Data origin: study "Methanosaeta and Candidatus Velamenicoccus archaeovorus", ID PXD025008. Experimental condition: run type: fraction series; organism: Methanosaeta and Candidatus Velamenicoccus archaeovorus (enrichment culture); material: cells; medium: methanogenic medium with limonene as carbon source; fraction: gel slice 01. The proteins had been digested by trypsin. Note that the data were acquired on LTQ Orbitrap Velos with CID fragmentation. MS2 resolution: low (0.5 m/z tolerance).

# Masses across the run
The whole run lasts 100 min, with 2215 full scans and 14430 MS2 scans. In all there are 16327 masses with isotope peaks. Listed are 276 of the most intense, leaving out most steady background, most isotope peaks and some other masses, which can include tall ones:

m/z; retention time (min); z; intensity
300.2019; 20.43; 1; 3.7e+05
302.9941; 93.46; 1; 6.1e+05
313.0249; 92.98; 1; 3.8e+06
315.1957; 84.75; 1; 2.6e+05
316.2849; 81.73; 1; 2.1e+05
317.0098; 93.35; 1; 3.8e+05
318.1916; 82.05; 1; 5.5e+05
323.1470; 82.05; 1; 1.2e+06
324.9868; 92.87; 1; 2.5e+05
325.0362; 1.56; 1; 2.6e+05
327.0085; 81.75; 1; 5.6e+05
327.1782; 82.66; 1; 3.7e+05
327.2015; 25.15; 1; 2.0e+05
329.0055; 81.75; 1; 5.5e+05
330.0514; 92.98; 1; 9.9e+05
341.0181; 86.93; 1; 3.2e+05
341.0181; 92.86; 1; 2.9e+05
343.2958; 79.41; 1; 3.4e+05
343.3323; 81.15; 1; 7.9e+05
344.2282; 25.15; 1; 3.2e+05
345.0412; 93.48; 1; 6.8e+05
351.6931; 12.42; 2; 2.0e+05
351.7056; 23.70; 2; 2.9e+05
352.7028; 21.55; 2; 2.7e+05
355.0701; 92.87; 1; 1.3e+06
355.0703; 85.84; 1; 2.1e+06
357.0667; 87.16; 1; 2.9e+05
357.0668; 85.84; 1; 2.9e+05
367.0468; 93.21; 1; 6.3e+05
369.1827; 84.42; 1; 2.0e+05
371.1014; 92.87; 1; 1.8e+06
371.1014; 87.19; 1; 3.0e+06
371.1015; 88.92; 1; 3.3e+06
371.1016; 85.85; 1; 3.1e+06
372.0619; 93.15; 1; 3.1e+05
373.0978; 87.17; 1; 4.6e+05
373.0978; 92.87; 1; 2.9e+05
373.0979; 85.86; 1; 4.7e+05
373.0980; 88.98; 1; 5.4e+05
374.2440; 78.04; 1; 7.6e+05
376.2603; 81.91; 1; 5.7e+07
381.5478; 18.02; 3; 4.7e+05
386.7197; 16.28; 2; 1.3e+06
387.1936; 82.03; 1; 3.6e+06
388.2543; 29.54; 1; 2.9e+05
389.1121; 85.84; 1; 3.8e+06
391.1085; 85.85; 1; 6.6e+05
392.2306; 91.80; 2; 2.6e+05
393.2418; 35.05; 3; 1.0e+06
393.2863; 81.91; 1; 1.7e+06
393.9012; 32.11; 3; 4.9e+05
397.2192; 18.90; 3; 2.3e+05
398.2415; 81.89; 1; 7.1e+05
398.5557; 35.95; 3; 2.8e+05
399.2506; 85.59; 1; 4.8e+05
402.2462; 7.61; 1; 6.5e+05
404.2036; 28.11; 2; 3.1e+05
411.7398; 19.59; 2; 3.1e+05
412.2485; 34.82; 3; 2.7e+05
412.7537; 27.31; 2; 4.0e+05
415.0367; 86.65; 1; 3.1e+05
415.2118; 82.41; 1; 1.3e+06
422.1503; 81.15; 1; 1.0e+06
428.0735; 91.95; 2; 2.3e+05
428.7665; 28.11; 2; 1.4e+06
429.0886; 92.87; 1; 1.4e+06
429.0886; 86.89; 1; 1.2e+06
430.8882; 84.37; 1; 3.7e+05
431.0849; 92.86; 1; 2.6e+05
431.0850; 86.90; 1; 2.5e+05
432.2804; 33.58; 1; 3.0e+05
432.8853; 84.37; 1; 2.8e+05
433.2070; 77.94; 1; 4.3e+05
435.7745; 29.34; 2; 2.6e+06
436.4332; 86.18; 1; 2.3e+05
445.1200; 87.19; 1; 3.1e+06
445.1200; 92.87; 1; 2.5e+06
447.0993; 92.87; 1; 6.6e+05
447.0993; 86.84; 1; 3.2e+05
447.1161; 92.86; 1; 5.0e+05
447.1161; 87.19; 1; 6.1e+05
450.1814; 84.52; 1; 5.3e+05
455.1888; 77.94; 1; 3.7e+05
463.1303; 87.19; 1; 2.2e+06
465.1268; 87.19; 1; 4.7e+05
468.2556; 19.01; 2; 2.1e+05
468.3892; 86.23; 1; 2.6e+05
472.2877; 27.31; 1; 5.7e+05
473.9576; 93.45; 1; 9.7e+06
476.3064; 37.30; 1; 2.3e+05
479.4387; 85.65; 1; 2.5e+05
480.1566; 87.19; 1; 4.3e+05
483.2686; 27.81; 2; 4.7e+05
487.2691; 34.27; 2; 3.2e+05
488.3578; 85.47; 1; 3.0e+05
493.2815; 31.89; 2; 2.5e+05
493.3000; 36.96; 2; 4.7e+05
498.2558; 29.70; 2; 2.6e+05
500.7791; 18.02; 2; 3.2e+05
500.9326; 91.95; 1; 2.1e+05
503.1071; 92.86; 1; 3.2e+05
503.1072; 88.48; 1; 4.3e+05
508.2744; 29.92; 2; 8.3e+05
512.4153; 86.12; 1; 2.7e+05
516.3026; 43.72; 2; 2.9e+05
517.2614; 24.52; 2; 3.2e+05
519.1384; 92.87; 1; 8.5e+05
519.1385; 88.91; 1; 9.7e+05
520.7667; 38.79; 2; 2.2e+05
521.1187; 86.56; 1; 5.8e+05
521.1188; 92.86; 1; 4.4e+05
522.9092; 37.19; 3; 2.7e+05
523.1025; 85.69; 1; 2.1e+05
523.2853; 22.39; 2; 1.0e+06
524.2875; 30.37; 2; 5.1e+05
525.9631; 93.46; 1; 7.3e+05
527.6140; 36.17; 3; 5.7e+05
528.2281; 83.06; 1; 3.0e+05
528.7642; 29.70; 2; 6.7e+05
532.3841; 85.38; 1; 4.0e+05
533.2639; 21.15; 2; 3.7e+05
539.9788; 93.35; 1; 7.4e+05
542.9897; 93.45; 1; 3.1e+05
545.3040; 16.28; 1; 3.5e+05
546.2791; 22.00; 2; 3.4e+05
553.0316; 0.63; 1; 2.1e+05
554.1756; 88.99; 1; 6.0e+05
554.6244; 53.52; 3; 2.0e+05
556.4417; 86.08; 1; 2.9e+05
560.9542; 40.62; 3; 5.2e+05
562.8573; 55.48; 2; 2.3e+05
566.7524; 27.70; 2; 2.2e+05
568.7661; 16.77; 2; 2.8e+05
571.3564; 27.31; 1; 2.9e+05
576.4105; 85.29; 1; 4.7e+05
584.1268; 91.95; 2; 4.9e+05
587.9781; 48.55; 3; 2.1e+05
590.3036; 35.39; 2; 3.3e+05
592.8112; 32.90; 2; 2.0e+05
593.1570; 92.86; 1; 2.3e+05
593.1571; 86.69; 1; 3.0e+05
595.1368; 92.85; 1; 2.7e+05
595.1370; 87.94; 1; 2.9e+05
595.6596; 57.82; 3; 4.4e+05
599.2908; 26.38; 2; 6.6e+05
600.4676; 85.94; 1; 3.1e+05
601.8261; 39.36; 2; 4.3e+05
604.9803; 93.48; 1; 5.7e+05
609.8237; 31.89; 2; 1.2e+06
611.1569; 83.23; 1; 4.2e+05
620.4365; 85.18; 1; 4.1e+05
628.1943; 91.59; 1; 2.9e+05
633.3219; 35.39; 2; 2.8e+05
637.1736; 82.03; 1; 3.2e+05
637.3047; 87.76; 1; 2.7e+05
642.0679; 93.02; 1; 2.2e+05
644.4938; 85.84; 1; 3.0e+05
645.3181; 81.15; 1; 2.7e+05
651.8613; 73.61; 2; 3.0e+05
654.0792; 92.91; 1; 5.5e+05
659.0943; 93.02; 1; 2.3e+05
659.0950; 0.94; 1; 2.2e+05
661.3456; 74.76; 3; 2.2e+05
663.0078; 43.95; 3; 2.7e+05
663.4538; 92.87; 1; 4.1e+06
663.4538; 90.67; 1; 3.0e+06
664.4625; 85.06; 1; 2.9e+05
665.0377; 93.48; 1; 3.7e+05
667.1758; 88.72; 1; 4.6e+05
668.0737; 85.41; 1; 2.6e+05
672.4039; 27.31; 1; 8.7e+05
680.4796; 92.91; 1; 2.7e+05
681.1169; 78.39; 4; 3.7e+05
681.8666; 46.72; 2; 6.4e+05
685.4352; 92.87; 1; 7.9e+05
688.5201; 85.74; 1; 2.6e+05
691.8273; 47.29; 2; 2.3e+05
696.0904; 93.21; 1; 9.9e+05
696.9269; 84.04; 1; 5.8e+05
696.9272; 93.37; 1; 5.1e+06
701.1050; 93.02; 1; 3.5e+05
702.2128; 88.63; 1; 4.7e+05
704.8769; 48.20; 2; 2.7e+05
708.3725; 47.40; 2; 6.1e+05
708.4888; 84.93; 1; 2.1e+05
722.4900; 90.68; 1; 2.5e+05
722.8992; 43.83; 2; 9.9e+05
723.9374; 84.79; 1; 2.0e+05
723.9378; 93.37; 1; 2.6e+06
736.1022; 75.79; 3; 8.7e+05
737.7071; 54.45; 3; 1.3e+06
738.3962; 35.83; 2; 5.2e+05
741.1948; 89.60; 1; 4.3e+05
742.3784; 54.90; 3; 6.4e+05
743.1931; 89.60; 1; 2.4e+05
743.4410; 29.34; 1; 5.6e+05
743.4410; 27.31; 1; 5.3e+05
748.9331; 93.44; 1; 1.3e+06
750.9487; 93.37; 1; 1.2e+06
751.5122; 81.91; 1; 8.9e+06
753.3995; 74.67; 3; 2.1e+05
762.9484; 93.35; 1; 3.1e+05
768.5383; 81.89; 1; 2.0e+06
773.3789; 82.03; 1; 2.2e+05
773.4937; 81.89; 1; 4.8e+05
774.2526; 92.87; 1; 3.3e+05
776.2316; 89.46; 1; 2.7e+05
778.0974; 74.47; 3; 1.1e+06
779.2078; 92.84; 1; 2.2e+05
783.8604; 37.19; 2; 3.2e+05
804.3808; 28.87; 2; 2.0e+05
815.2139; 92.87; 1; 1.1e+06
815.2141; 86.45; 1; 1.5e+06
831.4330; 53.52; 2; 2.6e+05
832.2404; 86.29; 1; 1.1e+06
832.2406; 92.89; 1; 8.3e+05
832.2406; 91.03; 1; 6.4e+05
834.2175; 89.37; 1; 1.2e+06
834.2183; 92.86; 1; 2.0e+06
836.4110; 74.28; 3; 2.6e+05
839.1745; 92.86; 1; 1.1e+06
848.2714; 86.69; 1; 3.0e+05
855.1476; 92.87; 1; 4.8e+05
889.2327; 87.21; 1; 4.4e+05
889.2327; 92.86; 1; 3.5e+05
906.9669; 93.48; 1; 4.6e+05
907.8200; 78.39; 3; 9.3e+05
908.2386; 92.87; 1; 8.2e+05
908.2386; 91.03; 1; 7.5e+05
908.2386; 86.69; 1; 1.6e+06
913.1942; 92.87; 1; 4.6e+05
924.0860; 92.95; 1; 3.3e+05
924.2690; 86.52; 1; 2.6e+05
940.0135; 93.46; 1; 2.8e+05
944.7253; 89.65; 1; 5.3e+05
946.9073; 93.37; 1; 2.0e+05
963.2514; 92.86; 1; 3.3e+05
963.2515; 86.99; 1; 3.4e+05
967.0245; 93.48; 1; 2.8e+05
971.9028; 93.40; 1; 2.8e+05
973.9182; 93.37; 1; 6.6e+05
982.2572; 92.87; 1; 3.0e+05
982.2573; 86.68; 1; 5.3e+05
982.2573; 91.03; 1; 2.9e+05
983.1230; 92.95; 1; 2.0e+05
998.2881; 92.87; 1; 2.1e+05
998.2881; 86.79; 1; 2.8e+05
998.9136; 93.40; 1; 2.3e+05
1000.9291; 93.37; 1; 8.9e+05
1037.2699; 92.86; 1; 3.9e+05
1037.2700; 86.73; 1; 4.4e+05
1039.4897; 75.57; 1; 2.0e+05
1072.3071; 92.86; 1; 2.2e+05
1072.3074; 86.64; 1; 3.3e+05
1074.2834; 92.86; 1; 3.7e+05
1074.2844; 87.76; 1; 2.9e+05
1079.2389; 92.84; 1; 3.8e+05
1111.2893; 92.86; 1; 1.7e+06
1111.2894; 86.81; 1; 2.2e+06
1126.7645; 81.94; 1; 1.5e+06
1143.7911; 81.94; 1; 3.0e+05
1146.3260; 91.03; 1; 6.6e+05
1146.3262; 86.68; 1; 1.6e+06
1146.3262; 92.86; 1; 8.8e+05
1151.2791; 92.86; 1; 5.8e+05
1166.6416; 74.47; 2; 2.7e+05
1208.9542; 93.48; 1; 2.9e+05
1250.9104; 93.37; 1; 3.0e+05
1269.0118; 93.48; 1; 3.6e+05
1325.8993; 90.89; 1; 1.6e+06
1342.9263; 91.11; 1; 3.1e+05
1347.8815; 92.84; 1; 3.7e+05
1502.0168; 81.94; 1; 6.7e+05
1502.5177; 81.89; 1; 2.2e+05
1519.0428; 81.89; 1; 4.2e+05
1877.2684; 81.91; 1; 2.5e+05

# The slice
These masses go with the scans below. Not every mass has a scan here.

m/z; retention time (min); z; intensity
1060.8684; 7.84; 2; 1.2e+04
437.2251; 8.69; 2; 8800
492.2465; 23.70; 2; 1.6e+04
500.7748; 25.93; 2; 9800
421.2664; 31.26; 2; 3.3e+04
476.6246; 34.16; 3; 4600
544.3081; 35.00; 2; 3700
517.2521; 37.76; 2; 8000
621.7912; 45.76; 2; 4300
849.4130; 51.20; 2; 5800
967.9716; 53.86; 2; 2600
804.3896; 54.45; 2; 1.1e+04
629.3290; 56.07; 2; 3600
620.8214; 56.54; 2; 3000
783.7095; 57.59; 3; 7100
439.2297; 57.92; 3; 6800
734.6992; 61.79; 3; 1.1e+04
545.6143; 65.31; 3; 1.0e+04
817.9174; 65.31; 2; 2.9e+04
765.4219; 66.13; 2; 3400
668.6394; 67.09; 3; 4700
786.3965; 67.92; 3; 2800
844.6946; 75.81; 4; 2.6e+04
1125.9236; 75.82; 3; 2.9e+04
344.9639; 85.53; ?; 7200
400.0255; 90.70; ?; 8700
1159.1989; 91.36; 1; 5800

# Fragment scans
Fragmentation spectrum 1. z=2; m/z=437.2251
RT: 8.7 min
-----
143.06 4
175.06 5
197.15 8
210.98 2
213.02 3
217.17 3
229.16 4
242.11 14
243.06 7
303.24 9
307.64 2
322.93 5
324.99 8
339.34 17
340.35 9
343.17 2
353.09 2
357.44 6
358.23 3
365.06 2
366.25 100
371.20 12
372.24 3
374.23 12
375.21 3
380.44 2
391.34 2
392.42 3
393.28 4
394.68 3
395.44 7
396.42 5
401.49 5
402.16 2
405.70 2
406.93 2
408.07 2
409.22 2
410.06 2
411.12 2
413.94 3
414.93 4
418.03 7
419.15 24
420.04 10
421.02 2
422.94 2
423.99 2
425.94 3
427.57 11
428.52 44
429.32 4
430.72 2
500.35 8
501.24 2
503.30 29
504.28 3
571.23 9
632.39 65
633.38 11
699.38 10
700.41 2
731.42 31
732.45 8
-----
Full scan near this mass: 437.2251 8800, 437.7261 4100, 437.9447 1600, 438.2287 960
Peptide matches:
1. AAVEEAQR | firm, 99%
Fragment assignments: 143.06 b2; 242.11 b3; 303.24 y2; 366.25 y6++; 371.20 b4; 372.24 b4 13C; 374.23 y3; 375.21 y3 13C; 428.52 prec-H2O++; 500.35 b5; 501.24 b5 13C; 503.30 y4; 504.28 y4 13C; 571.23 b6; 632.39 y5; 633.38 y5 13C; 699.38 b7; 700.41 b7 13C; 731.42 y6; 732.45 y6 13C

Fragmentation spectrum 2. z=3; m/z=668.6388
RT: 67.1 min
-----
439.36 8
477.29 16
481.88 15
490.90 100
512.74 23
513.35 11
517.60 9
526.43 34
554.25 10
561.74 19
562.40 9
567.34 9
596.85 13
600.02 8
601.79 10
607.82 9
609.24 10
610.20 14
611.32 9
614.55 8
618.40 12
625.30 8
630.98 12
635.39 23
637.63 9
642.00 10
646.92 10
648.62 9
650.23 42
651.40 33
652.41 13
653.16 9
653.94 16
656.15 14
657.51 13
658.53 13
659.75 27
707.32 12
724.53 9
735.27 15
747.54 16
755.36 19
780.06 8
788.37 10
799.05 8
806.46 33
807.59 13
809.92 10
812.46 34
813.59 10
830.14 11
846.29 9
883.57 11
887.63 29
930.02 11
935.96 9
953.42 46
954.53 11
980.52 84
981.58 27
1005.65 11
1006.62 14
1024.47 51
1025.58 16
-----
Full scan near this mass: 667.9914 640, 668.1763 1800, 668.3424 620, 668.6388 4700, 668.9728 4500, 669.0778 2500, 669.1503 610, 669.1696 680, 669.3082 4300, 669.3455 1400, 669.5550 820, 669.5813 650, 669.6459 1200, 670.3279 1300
Peptide matches:
1. TEFEEVAFAPAGSMFDQK | firm, 99%
Fragment assignments: 490.90 y9++; 512.74 b9++; 526.43 y10++; 596.85 b11++; 600.02 y11++; 625.30 b12++; 635.39 y12++; 735.27 b6; 755.36 y6; 788.37 b7-H2O; 806.46 b7; 807.59 b7 13C; 812.46 y7; 813.59 y7 13C; 887.63 y16++; 953.42 b8; 954.53 b8 13C; 980.52 y9; 981.58 y9 13C; 1024.47 b9; 1025.58 b9 13C

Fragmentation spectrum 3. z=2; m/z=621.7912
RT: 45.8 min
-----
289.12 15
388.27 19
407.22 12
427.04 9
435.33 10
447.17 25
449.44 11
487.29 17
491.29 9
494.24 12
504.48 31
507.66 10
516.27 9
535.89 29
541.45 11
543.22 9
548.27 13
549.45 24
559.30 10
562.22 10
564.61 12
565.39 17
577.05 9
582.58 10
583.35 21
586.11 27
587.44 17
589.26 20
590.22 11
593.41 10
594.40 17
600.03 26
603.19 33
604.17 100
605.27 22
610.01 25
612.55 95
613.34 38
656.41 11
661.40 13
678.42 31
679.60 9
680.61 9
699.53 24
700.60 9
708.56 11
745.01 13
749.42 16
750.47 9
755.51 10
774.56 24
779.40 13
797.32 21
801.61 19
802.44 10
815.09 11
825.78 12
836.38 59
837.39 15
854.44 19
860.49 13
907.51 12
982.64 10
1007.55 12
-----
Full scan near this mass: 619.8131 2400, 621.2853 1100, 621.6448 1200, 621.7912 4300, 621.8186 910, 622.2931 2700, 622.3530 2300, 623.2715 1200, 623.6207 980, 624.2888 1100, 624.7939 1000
Peptide matches:
1. GDYASAENFLR | firm, 99%
Fragment assignments: 407.22 b4; 435.33 y3; 494.24 b5; 549.45 y4; 565.39 b6; 612.55 prec-H2O++; 678.42 y5; 679.60 y5 13C; 749.42 y6; 750.47 y6 13C; 836.38 y7; 837.39 y7 13C; 907.51 y8

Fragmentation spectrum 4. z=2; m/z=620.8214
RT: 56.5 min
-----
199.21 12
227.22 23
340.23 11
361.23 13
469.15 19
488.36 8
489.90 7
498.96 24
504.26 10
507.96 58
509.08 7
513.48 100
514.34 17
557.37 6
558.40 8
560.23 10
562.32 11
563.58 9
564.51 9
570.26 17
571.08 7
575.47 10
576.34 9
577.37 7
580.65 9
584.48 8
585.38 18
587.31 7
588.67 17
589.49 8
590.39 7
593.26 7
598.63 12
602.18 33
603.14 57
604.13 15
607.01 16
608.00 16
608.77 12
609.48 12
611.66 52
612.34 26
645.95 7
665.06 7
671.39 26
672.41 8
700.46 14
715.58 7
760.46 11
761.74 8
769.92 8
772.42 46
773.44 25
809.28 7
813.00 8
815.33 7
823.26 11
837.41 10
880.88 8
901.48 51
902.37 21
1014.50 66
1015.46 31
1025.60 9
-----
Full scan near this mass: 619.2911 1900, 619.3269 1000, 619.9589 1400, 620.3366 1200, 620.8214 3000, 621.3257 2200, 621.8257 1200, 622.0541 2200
Peptide matches:
1. LLLETYM[Oxidation]WR | firm, 99%
Fragment assignments: 199.21 a2; 227.22 b2; 340.23 b3; 361.23 y2; 469.15 b4; 507.96 y7++; 564.51 y8++; 570.26 b5; 571.08 b5 13C; 611.66 prec-H2O++; 671.39 y4; 672.41 y4 13C; 715.58 b6-H2O; 772.42 y5; 773.44 y5 13C; 901.48 y6; 902.37 y6 13C; 1014.50 y7; 1015.46 y7 13C

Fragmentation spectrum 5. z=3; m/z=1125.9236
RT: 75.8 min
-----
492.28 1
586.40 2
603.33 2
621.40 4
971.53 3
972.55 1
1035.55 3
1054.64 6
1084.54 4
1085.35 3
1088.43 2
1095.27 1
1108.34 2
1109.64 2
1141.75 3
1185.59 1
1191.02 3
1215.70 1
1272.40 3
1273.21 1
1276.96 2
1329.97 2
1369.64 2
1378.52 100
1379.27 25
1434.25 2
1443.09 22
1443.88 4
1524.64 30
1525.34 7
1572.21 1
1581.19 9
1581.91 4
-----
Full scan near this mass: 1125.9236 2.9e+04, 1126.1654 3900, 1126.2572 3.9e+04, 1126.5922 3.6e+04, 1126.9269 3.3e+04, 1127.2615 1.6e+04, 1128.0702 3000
Peptide matches:
1. SQIYEPDYVIVQDVTLLDVVDVASGLKPDGK | good, 90%
Fragment assignments: 492.28 b4; 621.40 b5; 971.53 y10; 972.55 y10 13C; 1035.55 y20++; 1084.54 y21++; 1191.02 y23++; 1272.40 y24++; 1378.52 y26++; 1443.09 y27++; 1524.64 y28++; 1581.19 y29++

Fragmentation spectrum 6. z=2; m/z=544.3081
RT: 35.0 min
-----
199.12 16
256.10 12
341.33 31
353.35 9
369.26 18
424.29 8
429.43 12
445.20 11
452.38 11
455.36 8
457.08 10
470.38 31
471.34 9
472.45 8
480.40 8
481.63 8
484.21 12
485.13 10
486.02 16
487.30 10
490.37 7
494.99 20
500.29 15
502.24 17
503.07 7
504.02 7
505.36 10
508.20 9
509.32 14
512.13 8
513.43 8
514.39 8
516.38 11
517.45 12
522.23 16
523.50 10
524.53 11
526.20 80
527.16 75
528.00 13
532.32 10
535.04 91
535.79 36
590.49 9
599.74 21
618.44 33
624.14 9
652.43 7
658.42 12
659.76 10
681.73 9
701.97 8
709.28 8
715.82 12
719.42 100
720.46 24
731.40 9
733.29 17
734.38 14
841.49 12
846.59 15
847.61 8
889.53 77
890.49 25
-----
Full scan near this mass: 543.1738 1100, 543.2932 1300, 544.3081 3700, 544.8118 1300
Peptide matches:
1. VVGITGDALSR | fair, 75%
Fragment assignments: 199.12 b2; 256.10 b3; 341.33 a4; 369.26 b4; 452.38 b5-H2O; 470.38 b5; 471.34 b5 13C; 494.99 y10++; 509.32 b6-H2O; 535.04 prec-H2O++; 618.44 y6; 719.42 y7; 720.46 y7 13C; 889.53 y9; 890.49 y9 13C

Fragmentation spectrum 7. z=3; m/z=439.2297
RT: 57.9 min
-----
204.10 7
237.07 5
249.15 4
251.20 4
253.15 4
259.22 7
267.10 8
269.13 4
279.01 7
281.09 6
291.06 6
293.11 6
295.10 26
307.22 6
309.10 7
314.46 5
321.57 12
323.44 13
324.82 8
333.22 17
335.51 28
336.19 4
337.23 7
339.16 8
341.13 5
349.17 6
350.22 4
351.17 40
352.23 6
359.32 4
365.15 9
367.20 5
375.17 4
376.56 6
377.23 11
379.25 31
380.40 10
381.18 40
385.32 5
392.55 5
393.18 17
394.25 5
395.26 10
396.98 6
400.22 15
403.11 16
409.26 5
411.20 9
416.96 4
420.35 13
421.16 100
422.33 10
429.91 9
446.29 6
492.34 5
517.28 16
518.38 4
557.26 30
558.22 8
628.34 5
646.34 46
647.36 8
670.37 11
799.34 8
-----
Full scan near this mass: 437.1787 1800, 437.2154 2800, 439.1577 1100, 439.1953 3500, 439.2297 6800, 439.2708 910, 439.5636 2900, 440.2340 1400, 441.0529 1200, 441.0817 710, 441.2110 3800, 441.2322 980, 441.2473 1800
Peptide matches:
1. ADEQLIEALEGK | firm, 99%
Fragment assignments: 204.10 y2; 333.22 y3; 400.22 b7++; 446.29 y4; 517.28 y5; 518.38 y5 13C; 557.26 b5; 558.22 b5 13C; 646.34 y6; 647.36 y6 13C; 670.37 b6; 799.34 b7

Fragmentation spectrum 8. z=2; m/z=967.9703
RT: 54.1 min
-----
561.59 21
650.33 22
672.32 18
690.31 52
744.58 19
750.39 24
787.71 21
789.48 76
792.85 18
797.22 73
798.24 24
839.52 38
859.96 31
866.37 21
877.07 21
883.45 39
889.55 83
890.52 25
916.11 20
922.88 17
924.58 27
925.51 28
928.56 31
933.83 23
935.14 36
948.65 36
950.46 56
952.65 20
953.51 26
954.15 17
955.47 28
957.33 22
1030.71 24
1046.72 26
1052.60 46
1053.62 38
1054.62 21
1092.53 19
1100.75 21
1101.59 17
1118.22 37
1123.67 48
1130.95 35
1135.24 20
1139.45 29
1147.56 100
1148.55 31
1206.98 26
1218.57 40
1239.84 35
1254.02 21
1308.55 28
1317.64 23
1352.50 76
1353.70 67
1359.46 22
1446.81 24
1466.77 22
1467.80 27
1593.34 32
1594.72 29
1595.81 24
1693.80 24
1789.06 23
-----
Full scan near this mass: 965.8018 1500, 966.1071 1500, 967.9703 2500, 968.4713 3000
Peptide matches:
1. INIELNDAYAQEADDIK | firm, 99%
Fragment assignments: 672.32 y6-H2O; 690.31 y6; 866.37 b8-NH3; 883.45 b8; 889.55 y8; 890.52 y8 13C; 1046.72 b9; 1052.60 y9; 1053.62 y9 13C; 1123.67 y10; 1352.50 y12; 1353.70 y12 13C; 1594.72 y14; 1595.81 y14 13C; 1789.06 b16

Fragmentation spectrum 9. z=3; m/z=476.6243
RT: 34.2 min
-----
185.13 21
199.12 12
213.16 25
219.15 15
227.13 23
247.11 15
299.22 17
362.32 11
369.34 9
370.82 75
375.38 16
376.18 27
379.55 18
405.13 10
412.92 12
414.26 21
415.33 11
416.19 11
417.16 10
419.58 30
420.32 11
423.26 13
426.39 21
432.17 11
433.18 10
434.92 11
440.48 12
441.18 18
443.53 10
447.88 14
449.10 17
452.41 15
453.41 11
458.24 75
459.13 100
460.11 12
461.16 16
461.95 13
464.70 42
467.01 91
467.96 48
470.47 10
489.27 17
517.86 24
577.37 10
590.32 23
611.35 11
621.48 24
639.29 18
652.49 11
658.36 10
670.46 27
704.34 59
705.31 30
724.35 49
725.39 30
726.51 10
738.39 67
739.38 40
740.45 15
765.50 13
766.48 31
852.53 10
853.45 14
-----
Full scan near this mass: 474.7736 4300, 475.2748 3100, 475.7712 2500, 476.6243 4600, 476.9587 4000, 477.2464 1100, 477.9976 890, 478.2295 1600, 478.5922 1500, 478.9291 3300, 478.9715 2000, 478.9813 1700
Peptide matches: unidentified

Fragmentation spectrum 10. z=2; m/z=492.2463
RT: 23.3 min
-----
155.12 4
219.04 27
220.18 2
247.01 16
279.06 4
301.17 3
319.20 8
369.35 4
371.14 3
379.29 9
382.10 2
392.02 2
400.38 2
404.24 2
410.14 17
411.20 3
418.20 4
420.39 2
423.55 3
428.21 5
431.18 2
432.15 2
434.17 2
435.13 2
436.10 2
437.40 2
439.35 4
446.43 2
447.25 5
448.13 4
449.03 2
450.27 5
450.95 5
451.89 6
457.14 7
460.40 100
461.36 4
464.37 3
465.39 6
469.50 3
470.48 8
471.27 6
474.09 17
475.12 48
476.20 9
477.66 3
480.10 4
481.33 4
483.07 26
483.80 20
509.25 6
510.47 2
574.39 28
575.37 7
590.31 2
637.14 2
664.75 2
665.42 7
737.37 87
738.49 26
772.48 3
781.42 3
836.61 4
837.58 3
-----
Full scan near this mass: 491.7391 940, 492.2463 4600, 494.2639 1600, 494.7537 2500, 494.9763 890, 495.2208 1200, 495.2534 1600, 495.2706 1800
Peptide matches:
1. M[Oxidation]VYVGVGDK | firm, 99%
Fragment assignments: 219.04 a2; 247.01 b2; 301.17 y3-H2O; 319.20 y3; 382.10 a3; 410.14 b3; 411.20 b3 13C; 418.20 y4; 475.12 y5; 476.20 y5 13C; 483.07 prec-H2O++; 509.25 b4; 574.39 y6; 575.37 y6 13C; 665.42 b6; 737.37 y7; 738.49 y7 13C

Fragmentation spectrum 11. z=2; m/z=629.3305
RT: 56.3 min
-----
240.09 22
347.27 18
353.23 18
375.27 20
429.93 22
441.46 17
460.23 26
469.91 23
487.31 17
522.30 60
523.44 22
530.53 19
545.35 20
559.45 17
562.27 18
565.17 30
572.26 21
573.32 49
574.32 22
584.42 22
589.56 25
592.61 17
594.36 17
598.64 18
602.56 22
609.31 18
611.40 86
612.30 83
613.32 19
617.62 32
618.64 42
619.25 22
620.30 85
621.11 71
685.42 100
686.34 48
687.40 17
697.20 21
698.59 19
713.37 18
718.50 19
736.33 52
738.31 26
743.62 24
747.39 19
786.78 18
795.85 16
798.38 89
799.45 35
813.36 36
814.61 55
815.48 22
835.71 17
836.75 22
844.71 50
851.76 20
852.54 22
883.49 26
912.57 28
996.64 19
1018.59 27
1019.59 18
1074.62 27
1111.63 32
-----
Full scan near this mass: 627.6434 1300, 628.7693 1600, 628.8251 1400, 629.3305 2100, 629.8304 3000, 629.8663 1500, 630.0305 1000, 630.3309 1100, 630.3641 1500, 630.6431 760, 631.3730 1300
Peptide matches:
1. [Gln->pyro-Glu]-QKGYLYFIDK | firm, 99%
Fragment assignments: 240.09 b2; 375.27 y3; 460.23 b4; 522.30 y4; 523.44 y4 13C; 545.35 a5; 573.32 b5; 574.32 b5 13C; 620.30 prec-H2O++; 685.42 y5; 686.34 y5 13C; 736.33 b6; 798.38 y6; 799.45 y6 13C; 883.49 b7; 996.64 b8; 1018.59 y8; 1019.59 y8 13C; 1111.63 b9

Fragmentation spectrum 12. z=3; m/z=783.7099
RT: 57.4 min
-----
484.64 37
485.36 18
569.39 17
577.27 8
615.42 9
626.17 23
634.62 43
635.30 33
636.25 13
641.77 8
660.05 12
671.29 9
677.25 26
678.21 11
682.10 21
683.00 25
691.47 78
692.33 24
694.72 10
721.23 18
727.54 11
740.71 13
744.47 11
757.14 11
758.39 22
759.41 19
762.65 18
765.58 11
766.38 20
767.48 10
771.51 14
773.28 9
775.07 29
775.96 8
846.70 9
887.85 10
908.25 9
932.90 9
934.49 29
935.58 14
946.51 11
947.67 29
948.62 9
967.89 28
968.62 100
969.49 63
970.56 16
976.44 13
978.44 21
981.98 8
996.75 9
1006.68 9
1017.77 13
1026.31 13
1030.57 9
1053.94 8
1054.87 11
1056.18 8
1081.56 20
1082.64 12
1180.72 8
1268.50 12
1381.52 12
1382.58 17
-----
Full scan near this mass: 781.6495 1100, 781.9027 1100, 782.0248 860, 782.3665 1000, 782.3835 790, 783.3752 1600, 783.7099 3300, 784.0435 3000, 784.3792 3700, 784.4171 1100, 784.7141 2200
Peptide matches:
1. GGGGFHDPDDTVLIPITTAM[Oxidation]YR | good, 90%
Fragment assignments: 484.64 y8++; 485.36 y3; 634.62 b13++; 691.47 b14++; 758.39 y6; 932.90 b19++; 968.62 y8; 969.49 y8 13C; 1006.68 b20++; 1056.18 b11; 1081.56 y9; 1082.64 y9 13C; 1268.50 b13; 1381.52 b14

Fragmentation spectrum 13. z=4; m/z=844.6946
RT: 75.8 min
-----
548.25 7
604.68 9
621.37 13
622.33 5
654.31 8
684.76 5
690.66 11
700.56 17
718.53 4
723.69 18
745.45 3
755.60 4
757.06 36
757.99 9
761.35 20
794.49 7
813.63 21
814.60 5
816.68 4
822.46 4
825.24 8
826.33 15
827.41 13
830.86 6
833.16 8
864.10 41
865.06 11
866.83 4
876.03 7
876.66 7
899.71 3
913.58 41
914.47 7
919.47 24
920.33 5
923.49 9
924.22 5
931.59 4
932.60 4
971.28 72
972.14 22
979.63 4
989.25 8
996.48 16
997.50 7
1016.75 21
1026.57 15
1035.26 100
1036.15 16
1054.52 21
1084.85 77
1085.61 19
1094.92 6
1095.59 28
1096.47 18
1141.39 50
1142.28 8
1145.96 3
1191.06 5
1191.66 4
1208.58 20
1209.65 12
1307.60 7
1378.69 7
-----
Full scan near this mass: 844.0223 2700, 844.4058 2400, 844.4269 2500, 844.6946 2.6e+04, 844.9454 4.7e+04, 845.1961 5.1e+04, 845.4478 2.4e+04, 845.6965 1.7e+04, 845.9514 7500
Same neutral mass as scan 5, in a different charge state and at about the same time. Recurring here: that scan's b5, y20++ and y21++.
Peptide matches:
1. SQIYEPDYVIVQDVTLLDVVDVASGLKPDGK | firm, 99%
Fragment assignments: 621.37 b5; 622.33 b5 13C; 690.66 y20+++; 700.56 y14++; 723.69 y21+++; 757.06 y15++; 761.35 y22+++; 813.63 y16++; 864.10 y17++; 876.03 b15++; 913.58 y18++; 919.47 y26+++; 923.49 b16-H2O++; 971.28 y19++; 989.25 b17++; 996.48 b8; 997.50 b8 13C; 1016.75 y28+++; 1035.26 y20++; 1054.52 y29+++; 1084.85 y21++; 1095.59 b9; 1096.47 b9 13C; 1141.39 y22++; 1191.66 b10-NH3; 1208.58 b10; 1209.65 b10 13C; 1307.60 b11

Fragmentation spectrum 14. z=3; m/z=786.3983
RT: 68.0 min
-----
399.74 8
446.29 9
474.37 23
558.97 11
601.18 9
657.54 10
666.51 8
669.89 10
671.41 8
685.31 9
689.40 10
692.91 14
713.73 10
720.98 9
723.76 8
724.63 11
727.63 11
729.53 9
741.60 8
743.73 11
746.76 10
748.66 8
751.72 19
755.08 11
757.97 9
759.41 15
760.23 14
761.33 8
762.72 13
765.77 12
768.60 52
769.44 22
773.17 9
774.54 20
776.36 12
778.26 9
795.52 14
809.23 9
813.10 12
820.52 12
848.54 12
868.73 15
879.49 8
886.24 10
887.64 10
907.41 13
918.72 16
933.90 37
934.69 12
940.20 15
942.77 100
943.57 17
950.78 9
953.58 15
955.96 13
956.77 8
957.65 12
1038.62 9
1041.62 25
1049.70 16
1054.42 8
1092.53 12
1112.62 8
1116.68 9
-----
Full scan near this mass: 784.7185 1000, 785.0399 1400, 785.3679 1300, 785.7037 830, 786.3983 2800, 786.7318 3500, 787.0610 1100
Peptide matches:
1. FLNVPGENLSGIYSANEYLTR | speculative, 35%
Fragment assignments: 474.37 b4; 746.76 b14++; 795.52 y6; 848.54 y7-H2O; 933.90 y17-H2O++ or y17-NH3++; 942.77 y17++; 953.58 y8; 1041.62 b19++; 1054.42 b10-NH3; 1116.68 y9

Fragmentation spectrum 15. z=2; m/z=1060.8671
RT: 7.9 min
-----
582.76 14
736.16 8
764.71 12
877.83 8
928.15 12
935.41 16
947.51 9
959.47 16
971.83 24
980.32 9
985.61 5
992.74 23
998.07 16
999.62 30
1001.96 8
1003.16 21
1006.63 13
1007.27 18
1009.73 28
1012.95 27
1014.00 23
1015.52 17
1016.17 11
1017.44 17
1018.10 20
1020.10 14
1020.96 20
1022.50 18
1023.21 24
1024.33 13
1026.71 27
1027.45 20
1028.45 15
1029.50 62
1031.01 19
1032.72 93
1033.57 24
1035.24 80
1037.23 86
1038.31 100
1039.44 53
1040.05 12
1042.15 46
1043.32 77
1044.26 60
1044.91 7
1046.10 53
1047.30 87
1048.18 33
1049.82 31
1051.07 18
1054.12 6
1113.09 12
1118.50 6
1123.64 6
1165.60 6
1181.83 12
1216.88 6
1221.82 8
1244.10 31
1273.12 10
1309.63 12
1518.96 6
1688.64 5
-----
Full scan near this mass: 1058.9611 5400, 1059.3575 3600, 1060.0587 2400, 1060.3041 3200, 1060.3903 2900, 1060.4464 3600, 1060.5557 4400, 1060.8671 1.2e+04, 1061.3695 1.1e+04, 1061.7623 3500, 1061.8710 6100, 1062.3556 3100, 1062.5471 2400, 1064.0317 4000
Peptide matches: no reliable match

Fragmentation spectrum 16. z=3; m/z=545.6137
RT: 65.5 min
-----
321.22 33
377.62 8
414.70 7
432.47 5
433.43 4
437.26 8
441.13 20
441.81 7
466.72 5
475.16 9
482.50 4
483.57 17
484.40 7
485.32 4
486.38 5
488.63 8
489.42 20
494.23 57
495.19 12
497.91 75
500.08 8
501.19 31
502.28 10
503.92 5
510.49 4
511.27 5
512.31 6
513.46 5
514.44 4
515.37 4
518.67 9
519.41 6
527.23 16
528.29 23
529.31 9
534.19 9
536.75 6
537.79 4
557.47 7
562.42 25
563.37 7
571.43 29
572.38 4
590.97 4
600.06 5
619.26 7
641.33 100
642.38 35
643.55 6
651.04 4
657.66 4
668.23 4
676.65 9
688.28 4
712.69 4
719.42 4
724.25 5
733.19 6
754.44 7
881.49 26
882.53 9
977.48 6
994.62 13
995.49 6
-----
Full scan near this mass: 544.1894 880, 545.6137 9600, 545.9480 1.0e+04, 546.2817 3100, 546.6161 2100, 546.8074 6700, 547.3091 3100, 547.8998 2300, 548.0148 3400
Peptide matches:
1. GILNNSPNAIFGFDR | firm, 99%
Fragment assignments: 321.22 y5++; 437.26 y3; 441.13 b9++; 494.23 y4; 495.19 y4 13C; 497.91 b10++; 512.31 b5; 518.67 y9++; 562.42 y10++ or b11-H2O++; 571.43 b11++; 641.33 y5; 642.38 y5 13C; 676.65 y12++; 754.44 y6; 881.49 b9; 882.53 b9 13C; 994.62 b10; 995.49 b10 13C

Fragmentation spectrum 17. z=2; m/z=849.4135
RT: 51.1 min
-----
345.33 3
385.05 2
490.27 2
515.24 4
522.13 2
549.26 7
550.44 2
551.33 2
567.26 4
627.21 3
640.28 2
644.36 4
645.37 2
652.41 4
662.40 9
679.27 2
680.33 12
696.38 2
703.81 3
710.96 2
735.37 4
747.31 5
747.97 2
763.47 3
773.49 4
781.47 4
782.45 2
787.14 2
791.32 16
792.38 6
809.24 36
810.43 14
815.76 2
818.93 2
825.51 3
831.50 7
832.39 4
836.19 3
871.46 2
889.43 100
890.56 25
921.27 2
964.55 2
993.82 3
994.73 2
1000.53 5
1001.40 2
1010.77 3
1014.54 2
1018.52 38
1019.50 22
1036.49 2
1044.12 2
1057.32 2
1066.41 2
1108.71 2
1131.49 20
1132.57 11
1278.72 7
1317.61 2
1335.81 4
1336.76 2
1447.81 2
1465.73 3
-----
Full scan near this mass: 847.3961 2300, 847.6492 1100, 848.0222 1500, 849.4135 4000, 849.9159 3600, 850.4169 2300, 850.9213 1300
Peptide matches:
1. GFSAGFIEPGPSGLM[Oxidation]SK | firm, 99%
Fragment assignments: 549.26 b6-H2O; 550.44 b6-H2O 13C; 551.33 y5; 567.26 b6; 652.41 a7; 662.40 b7-H2O; 680.33 b7; 703.81 y14++; 735.37 y7; 747.31 y15++; 781.47 a8; 791.32 b8-H2O; 809.24 b8; 810.43 b8 13C; 871.46 y9-H2O; 889.43 y9; 890.56 y9 13C; 1000.53 y10-H2O; 1018.52 y10; 1019.50 y10 13C; 1131.49 y11; 1132.57 y11 13C; 1278.72 y12

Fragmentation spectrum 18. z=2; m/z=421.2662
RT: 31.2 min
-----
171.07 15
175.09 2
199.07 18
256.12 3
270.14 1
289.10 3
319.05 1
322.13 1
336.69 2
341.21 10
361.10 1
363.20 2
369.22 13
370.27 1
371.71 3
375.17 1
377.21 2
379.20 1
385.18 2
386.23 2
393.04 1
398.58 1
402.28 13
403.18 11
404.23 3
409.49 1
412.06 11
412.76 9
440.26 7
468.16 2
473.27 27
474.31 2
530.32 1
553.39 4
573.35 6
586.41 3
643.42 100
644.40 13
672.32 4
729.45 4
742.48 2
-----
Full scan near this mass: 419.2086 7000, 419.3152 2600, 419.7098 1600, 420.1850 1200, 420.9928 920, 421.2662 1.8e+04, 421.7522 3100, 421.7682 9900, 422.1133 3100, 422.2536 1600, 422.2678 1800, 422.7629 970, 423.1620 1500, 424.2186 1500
Peptide matches:
1. VVGLALNR | firm, 99%
Fragment assignments: 171.07 a2; 175.09 y1; 199.07 b2; 256.12 b3; 289.10 y2; 341.21 a4; 369.22 b4; 370.27 b4 13C; 371.71 y7++; 402.28 y3; 412.06 prec-H2O++; 440.26 b5; 473.27 y4; 474.31 y4 13C; 553.39 b6; 586.41 y5; 643.42 y6; 644.40 y6 13C; 742.48 y7

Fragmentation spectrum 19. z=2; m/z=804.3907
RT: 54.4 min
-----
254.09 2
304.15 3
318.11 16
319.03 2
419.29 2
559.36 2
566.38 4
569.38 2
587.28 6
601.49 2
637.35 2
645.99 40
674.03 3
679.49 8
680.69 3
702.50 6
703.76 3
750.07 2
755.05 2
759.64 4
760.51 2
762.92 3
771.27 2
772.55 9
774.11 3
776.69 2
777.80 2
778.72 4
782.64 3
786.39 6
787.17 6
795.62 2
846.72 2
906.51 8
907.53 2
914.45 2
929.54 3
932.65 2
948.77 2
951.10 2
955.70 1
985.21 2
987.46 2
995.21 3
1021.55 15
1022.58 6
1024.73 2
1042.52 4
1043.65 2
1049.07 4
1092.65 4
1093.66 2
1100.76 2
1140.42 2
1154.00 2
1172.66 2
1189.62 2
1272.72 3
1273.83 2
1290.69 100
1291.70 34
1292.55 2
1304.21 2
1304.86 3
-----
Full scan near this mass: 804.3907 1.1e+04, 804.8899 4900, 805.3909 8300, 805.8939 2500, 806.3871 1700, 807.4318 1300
Peptide matches:
1. M[Oxidation]GIPTAN[Deamidated]GAVLFDER | firm, 98%
Fragment assignments: 304.15 y2; 318.11 b3; 566.38 y4; 587.28 b6; 645.99 y12++; 679.49 y5; 680.69 y5 13C; 778.72 y6; 795.62 prec-H2O++; 906.51 y8; 907.53 y8 13C; 929.54 b10; 1021.55 y9; 1022.58 y9 13C; 1024.73 b11-H2O; 1042.52 b11; 1043.65 b11 13C; 1092.65 y10; 1093.66 y10 13C; 1189.62 b12; 1272.72 y12-H2O; 1273.83 y12-H2O 13C; 1290.69 y12; 1291.70 y12 13C; 1304.86 b13

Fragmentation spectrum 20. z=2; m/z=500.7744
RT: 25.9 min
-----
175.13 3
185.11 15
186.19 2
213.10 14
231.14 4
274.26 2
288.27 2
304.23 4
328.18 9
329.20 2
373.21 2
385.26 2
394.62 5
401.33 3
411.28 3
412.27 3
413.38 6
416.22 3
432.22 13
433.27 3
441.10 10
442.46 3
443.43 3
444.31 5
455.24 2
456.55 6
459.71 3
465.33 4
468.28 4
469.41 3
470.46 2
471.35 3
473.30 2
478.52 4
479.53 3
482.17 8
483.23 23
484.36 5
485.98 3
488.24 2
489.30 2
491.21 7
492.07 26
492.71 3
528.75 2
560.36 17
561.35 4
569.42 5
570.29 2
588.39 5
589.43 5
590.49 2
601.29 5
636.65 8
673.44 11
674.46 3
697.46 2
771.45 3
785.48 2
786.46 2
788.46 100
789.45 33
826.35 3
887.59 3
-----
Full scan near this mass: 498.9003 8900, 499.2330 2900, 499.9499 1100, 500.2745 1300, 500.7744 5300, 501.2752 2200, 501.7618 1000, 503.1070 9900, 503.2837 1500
Peptide matches:
1. LVDLQQER | firm, 99%
Fragment assignments: 175.13 y1; 185.11 a2; 213.10 b2; 304.23 y2; 328.18 b3; 413.38 a4; 432.22 y3; 433.27 y3 13C; 492.07 prec-H2O++; 560.36 y4; 561.35 y4 13C; 569.42 b5; 570.29 b5 13C; 673.44 y5; 674.46 y5 13C; 697.46 b6; 771.45 y6-NH3; 788.46 y6; 789.45 y6 13C; 887.59 y7

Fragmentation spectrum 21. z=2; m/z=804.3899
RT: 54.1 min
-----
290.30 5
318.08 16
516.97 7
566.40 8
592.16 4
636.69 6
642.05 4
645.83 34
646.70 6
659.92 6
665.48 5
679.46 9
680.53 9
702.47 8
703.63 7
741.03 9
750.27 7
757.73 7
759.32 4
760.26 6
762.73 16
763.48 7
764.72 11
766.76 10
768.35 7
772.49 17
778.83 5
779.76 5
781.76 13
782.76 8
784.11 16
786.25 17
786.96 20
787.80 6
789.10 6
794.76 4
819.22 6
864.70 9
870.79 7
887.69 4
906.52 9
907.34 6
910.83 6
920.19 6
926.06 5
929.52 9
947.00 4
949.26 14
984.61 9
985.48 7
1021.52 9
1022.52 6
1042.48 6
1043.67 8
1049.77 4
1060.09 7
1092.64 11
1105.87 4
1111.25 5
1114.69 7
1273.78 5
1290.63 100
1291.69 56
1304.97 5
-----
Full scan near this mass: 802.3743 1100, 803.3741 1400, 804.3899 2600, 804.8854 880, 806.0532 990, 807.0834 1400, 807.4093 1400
The same precursor as scan 19 and at about the same time. Recurring here: that scan's b11, y4, y5, y8, y9, y10, y12 and y12++.
Peptide matches:
1. M[Oxidation]GIPTAN[Deamidated]GAVLFDER | good, 95%
Fragment assignments: 290.30 a3; 318.08 b3; 566.40 y4; 645.83 y12++; 679.46 y5; 702.47 b7; 759.32 b8; 906.52 y8; 907.34 y8 13C; 929.52 b10; 1021.52 y9; 1022.52 y9 13C; 1042.48 b11; 1092.64 y10; 1273.78 y12-NH3; 1290.63 y12; 1291.69 y12 13C

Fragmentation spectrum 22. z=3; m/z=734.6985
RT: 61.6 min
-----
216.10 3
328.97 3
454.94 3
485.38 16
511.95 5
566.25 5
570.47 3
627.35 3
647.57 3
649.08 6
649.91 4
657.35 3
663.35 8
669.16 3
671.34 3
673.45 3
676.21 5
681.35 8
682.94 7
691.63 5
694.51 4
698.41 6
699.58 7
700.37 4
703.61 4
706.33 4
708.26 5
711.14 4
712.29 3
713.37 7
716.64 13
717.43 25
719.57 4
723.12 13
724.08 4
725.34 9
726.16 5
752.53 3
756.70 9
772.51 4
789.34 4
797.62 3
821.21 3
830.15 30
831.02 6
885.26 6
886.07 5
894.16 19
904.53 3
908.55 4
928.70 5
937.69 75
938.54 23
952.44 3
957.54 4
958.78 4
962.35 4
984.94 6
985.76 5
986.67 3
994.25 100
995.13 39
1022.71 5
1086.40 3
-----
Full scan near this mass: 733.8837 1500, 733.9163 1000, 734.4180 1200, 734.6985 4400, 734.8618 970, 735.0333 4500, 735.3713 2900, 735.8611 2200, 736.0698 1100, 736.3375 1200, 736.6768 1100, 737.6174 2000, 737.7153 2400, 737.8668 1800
Peptide matches:
1. SQLSQFM[Oxidation]DQVNPLAELTHK | firm, 99%
Fragment assignments: 216.10 b2; 511.95 y9++; 627.35 y5; 681.35 y6-NH3; 682.94 y12++; 698.41 y6; 756.70 y13++; 830.15 y14++; 894.16 y15++; 908.55 y8; 937.69 y16++; 994.25 y17++; 1022.71 y9

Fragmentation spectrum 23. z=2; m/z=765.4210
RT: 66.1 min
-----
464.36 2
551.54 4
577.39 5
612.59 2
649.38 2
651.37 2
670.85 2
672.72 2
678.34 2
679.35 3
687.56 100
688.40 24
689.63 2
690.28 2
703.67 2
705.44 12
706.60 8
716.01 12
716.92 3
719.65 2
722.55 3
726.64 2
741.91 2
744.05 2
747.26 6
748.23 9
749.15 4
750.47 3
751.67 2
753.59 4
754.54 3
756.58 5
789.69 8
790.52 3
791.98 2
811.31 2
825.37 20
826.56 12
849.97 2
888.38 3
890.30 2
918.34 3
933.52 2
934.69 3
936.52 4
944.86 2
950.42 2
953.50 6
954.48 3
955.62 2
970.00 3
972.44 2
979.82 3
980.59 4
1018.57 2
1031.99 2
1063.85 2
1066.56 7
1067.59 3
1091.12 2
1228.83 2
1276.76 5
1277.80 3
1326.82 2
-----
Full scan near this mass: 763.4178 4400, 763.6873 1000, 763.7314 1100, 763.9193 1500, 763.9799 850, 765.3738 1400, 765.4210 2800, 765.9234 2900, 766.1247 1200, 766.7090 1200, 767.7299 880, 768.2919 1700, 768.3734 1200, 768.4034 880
Peptide matches:
1. VGPPLLQPFYDVGK | firm, 99%
Fragment assignments: 464.36 b5; 577.39 b6; 687.56 y12++; 705.44 b7; 716.01 y13++; 825.37 y7; 826.56 y7 13C; 936.52 y8-NH3; 953.50 y8; 954.48 y8 13C; 1066.56 y9; 1067.59 y9 13C; 1276.76 y11; 1277.80 y11 13C; 1326.82 b12

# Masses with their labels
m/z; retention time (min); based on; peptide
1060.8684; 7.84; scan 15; unassigned
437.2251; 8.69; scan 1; AAVEEAQR
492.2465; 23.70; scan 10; M[Oxidation]VYVGVGDK
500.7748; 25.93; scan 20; LVDLQQER
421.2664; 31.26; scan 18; VVGLALNR
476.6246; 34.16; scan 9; unassigned
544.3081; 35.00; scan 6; VVGITGDALSR (uncertain)
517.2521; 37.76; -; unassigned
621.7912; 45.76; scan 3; GDYASAENFLR
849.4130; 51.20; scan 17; GFSAGFIEPGPSGLM[Oxidation]SK
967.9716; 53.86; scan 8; INIELNDAYAQEADDIK
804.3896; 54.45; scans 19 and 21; M[Oxidation]GIPTAN[Deamidated]GAVLFDER
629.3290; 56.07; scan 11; [Gln->pyro-Glu]-QKGYLYFIDK
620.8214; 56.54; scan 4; LLLETYM[Oxidation]WR
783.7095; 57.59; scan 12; GGGGFHDPDDTVLIPITTAM[Oxidation]YR
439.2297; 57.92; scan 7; ADEQLIEALEGK
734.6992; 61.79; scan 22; SQLSQFM[Oxidation]DQVNPLAELTHK
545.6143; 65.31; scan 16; GILNNSPNAIFGFDR
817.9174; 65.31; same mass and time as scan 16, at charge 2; GILNNSPNAIFGFDR
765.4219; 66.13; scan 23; VGPPLLQPFYDVGK
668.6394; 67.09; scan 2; TEFEEVAFAPAGSMFDQK
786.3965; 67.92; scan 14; FLNVPGENLSGIYSANEYLTR (only a guess)
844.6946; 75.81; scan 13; SQIYEPDYVIVQDVTLLDVVDVASGLKPDGK
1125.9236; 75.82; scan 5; SQIYEPDYVIVQDVTLLDVVDVASGLKPDGK
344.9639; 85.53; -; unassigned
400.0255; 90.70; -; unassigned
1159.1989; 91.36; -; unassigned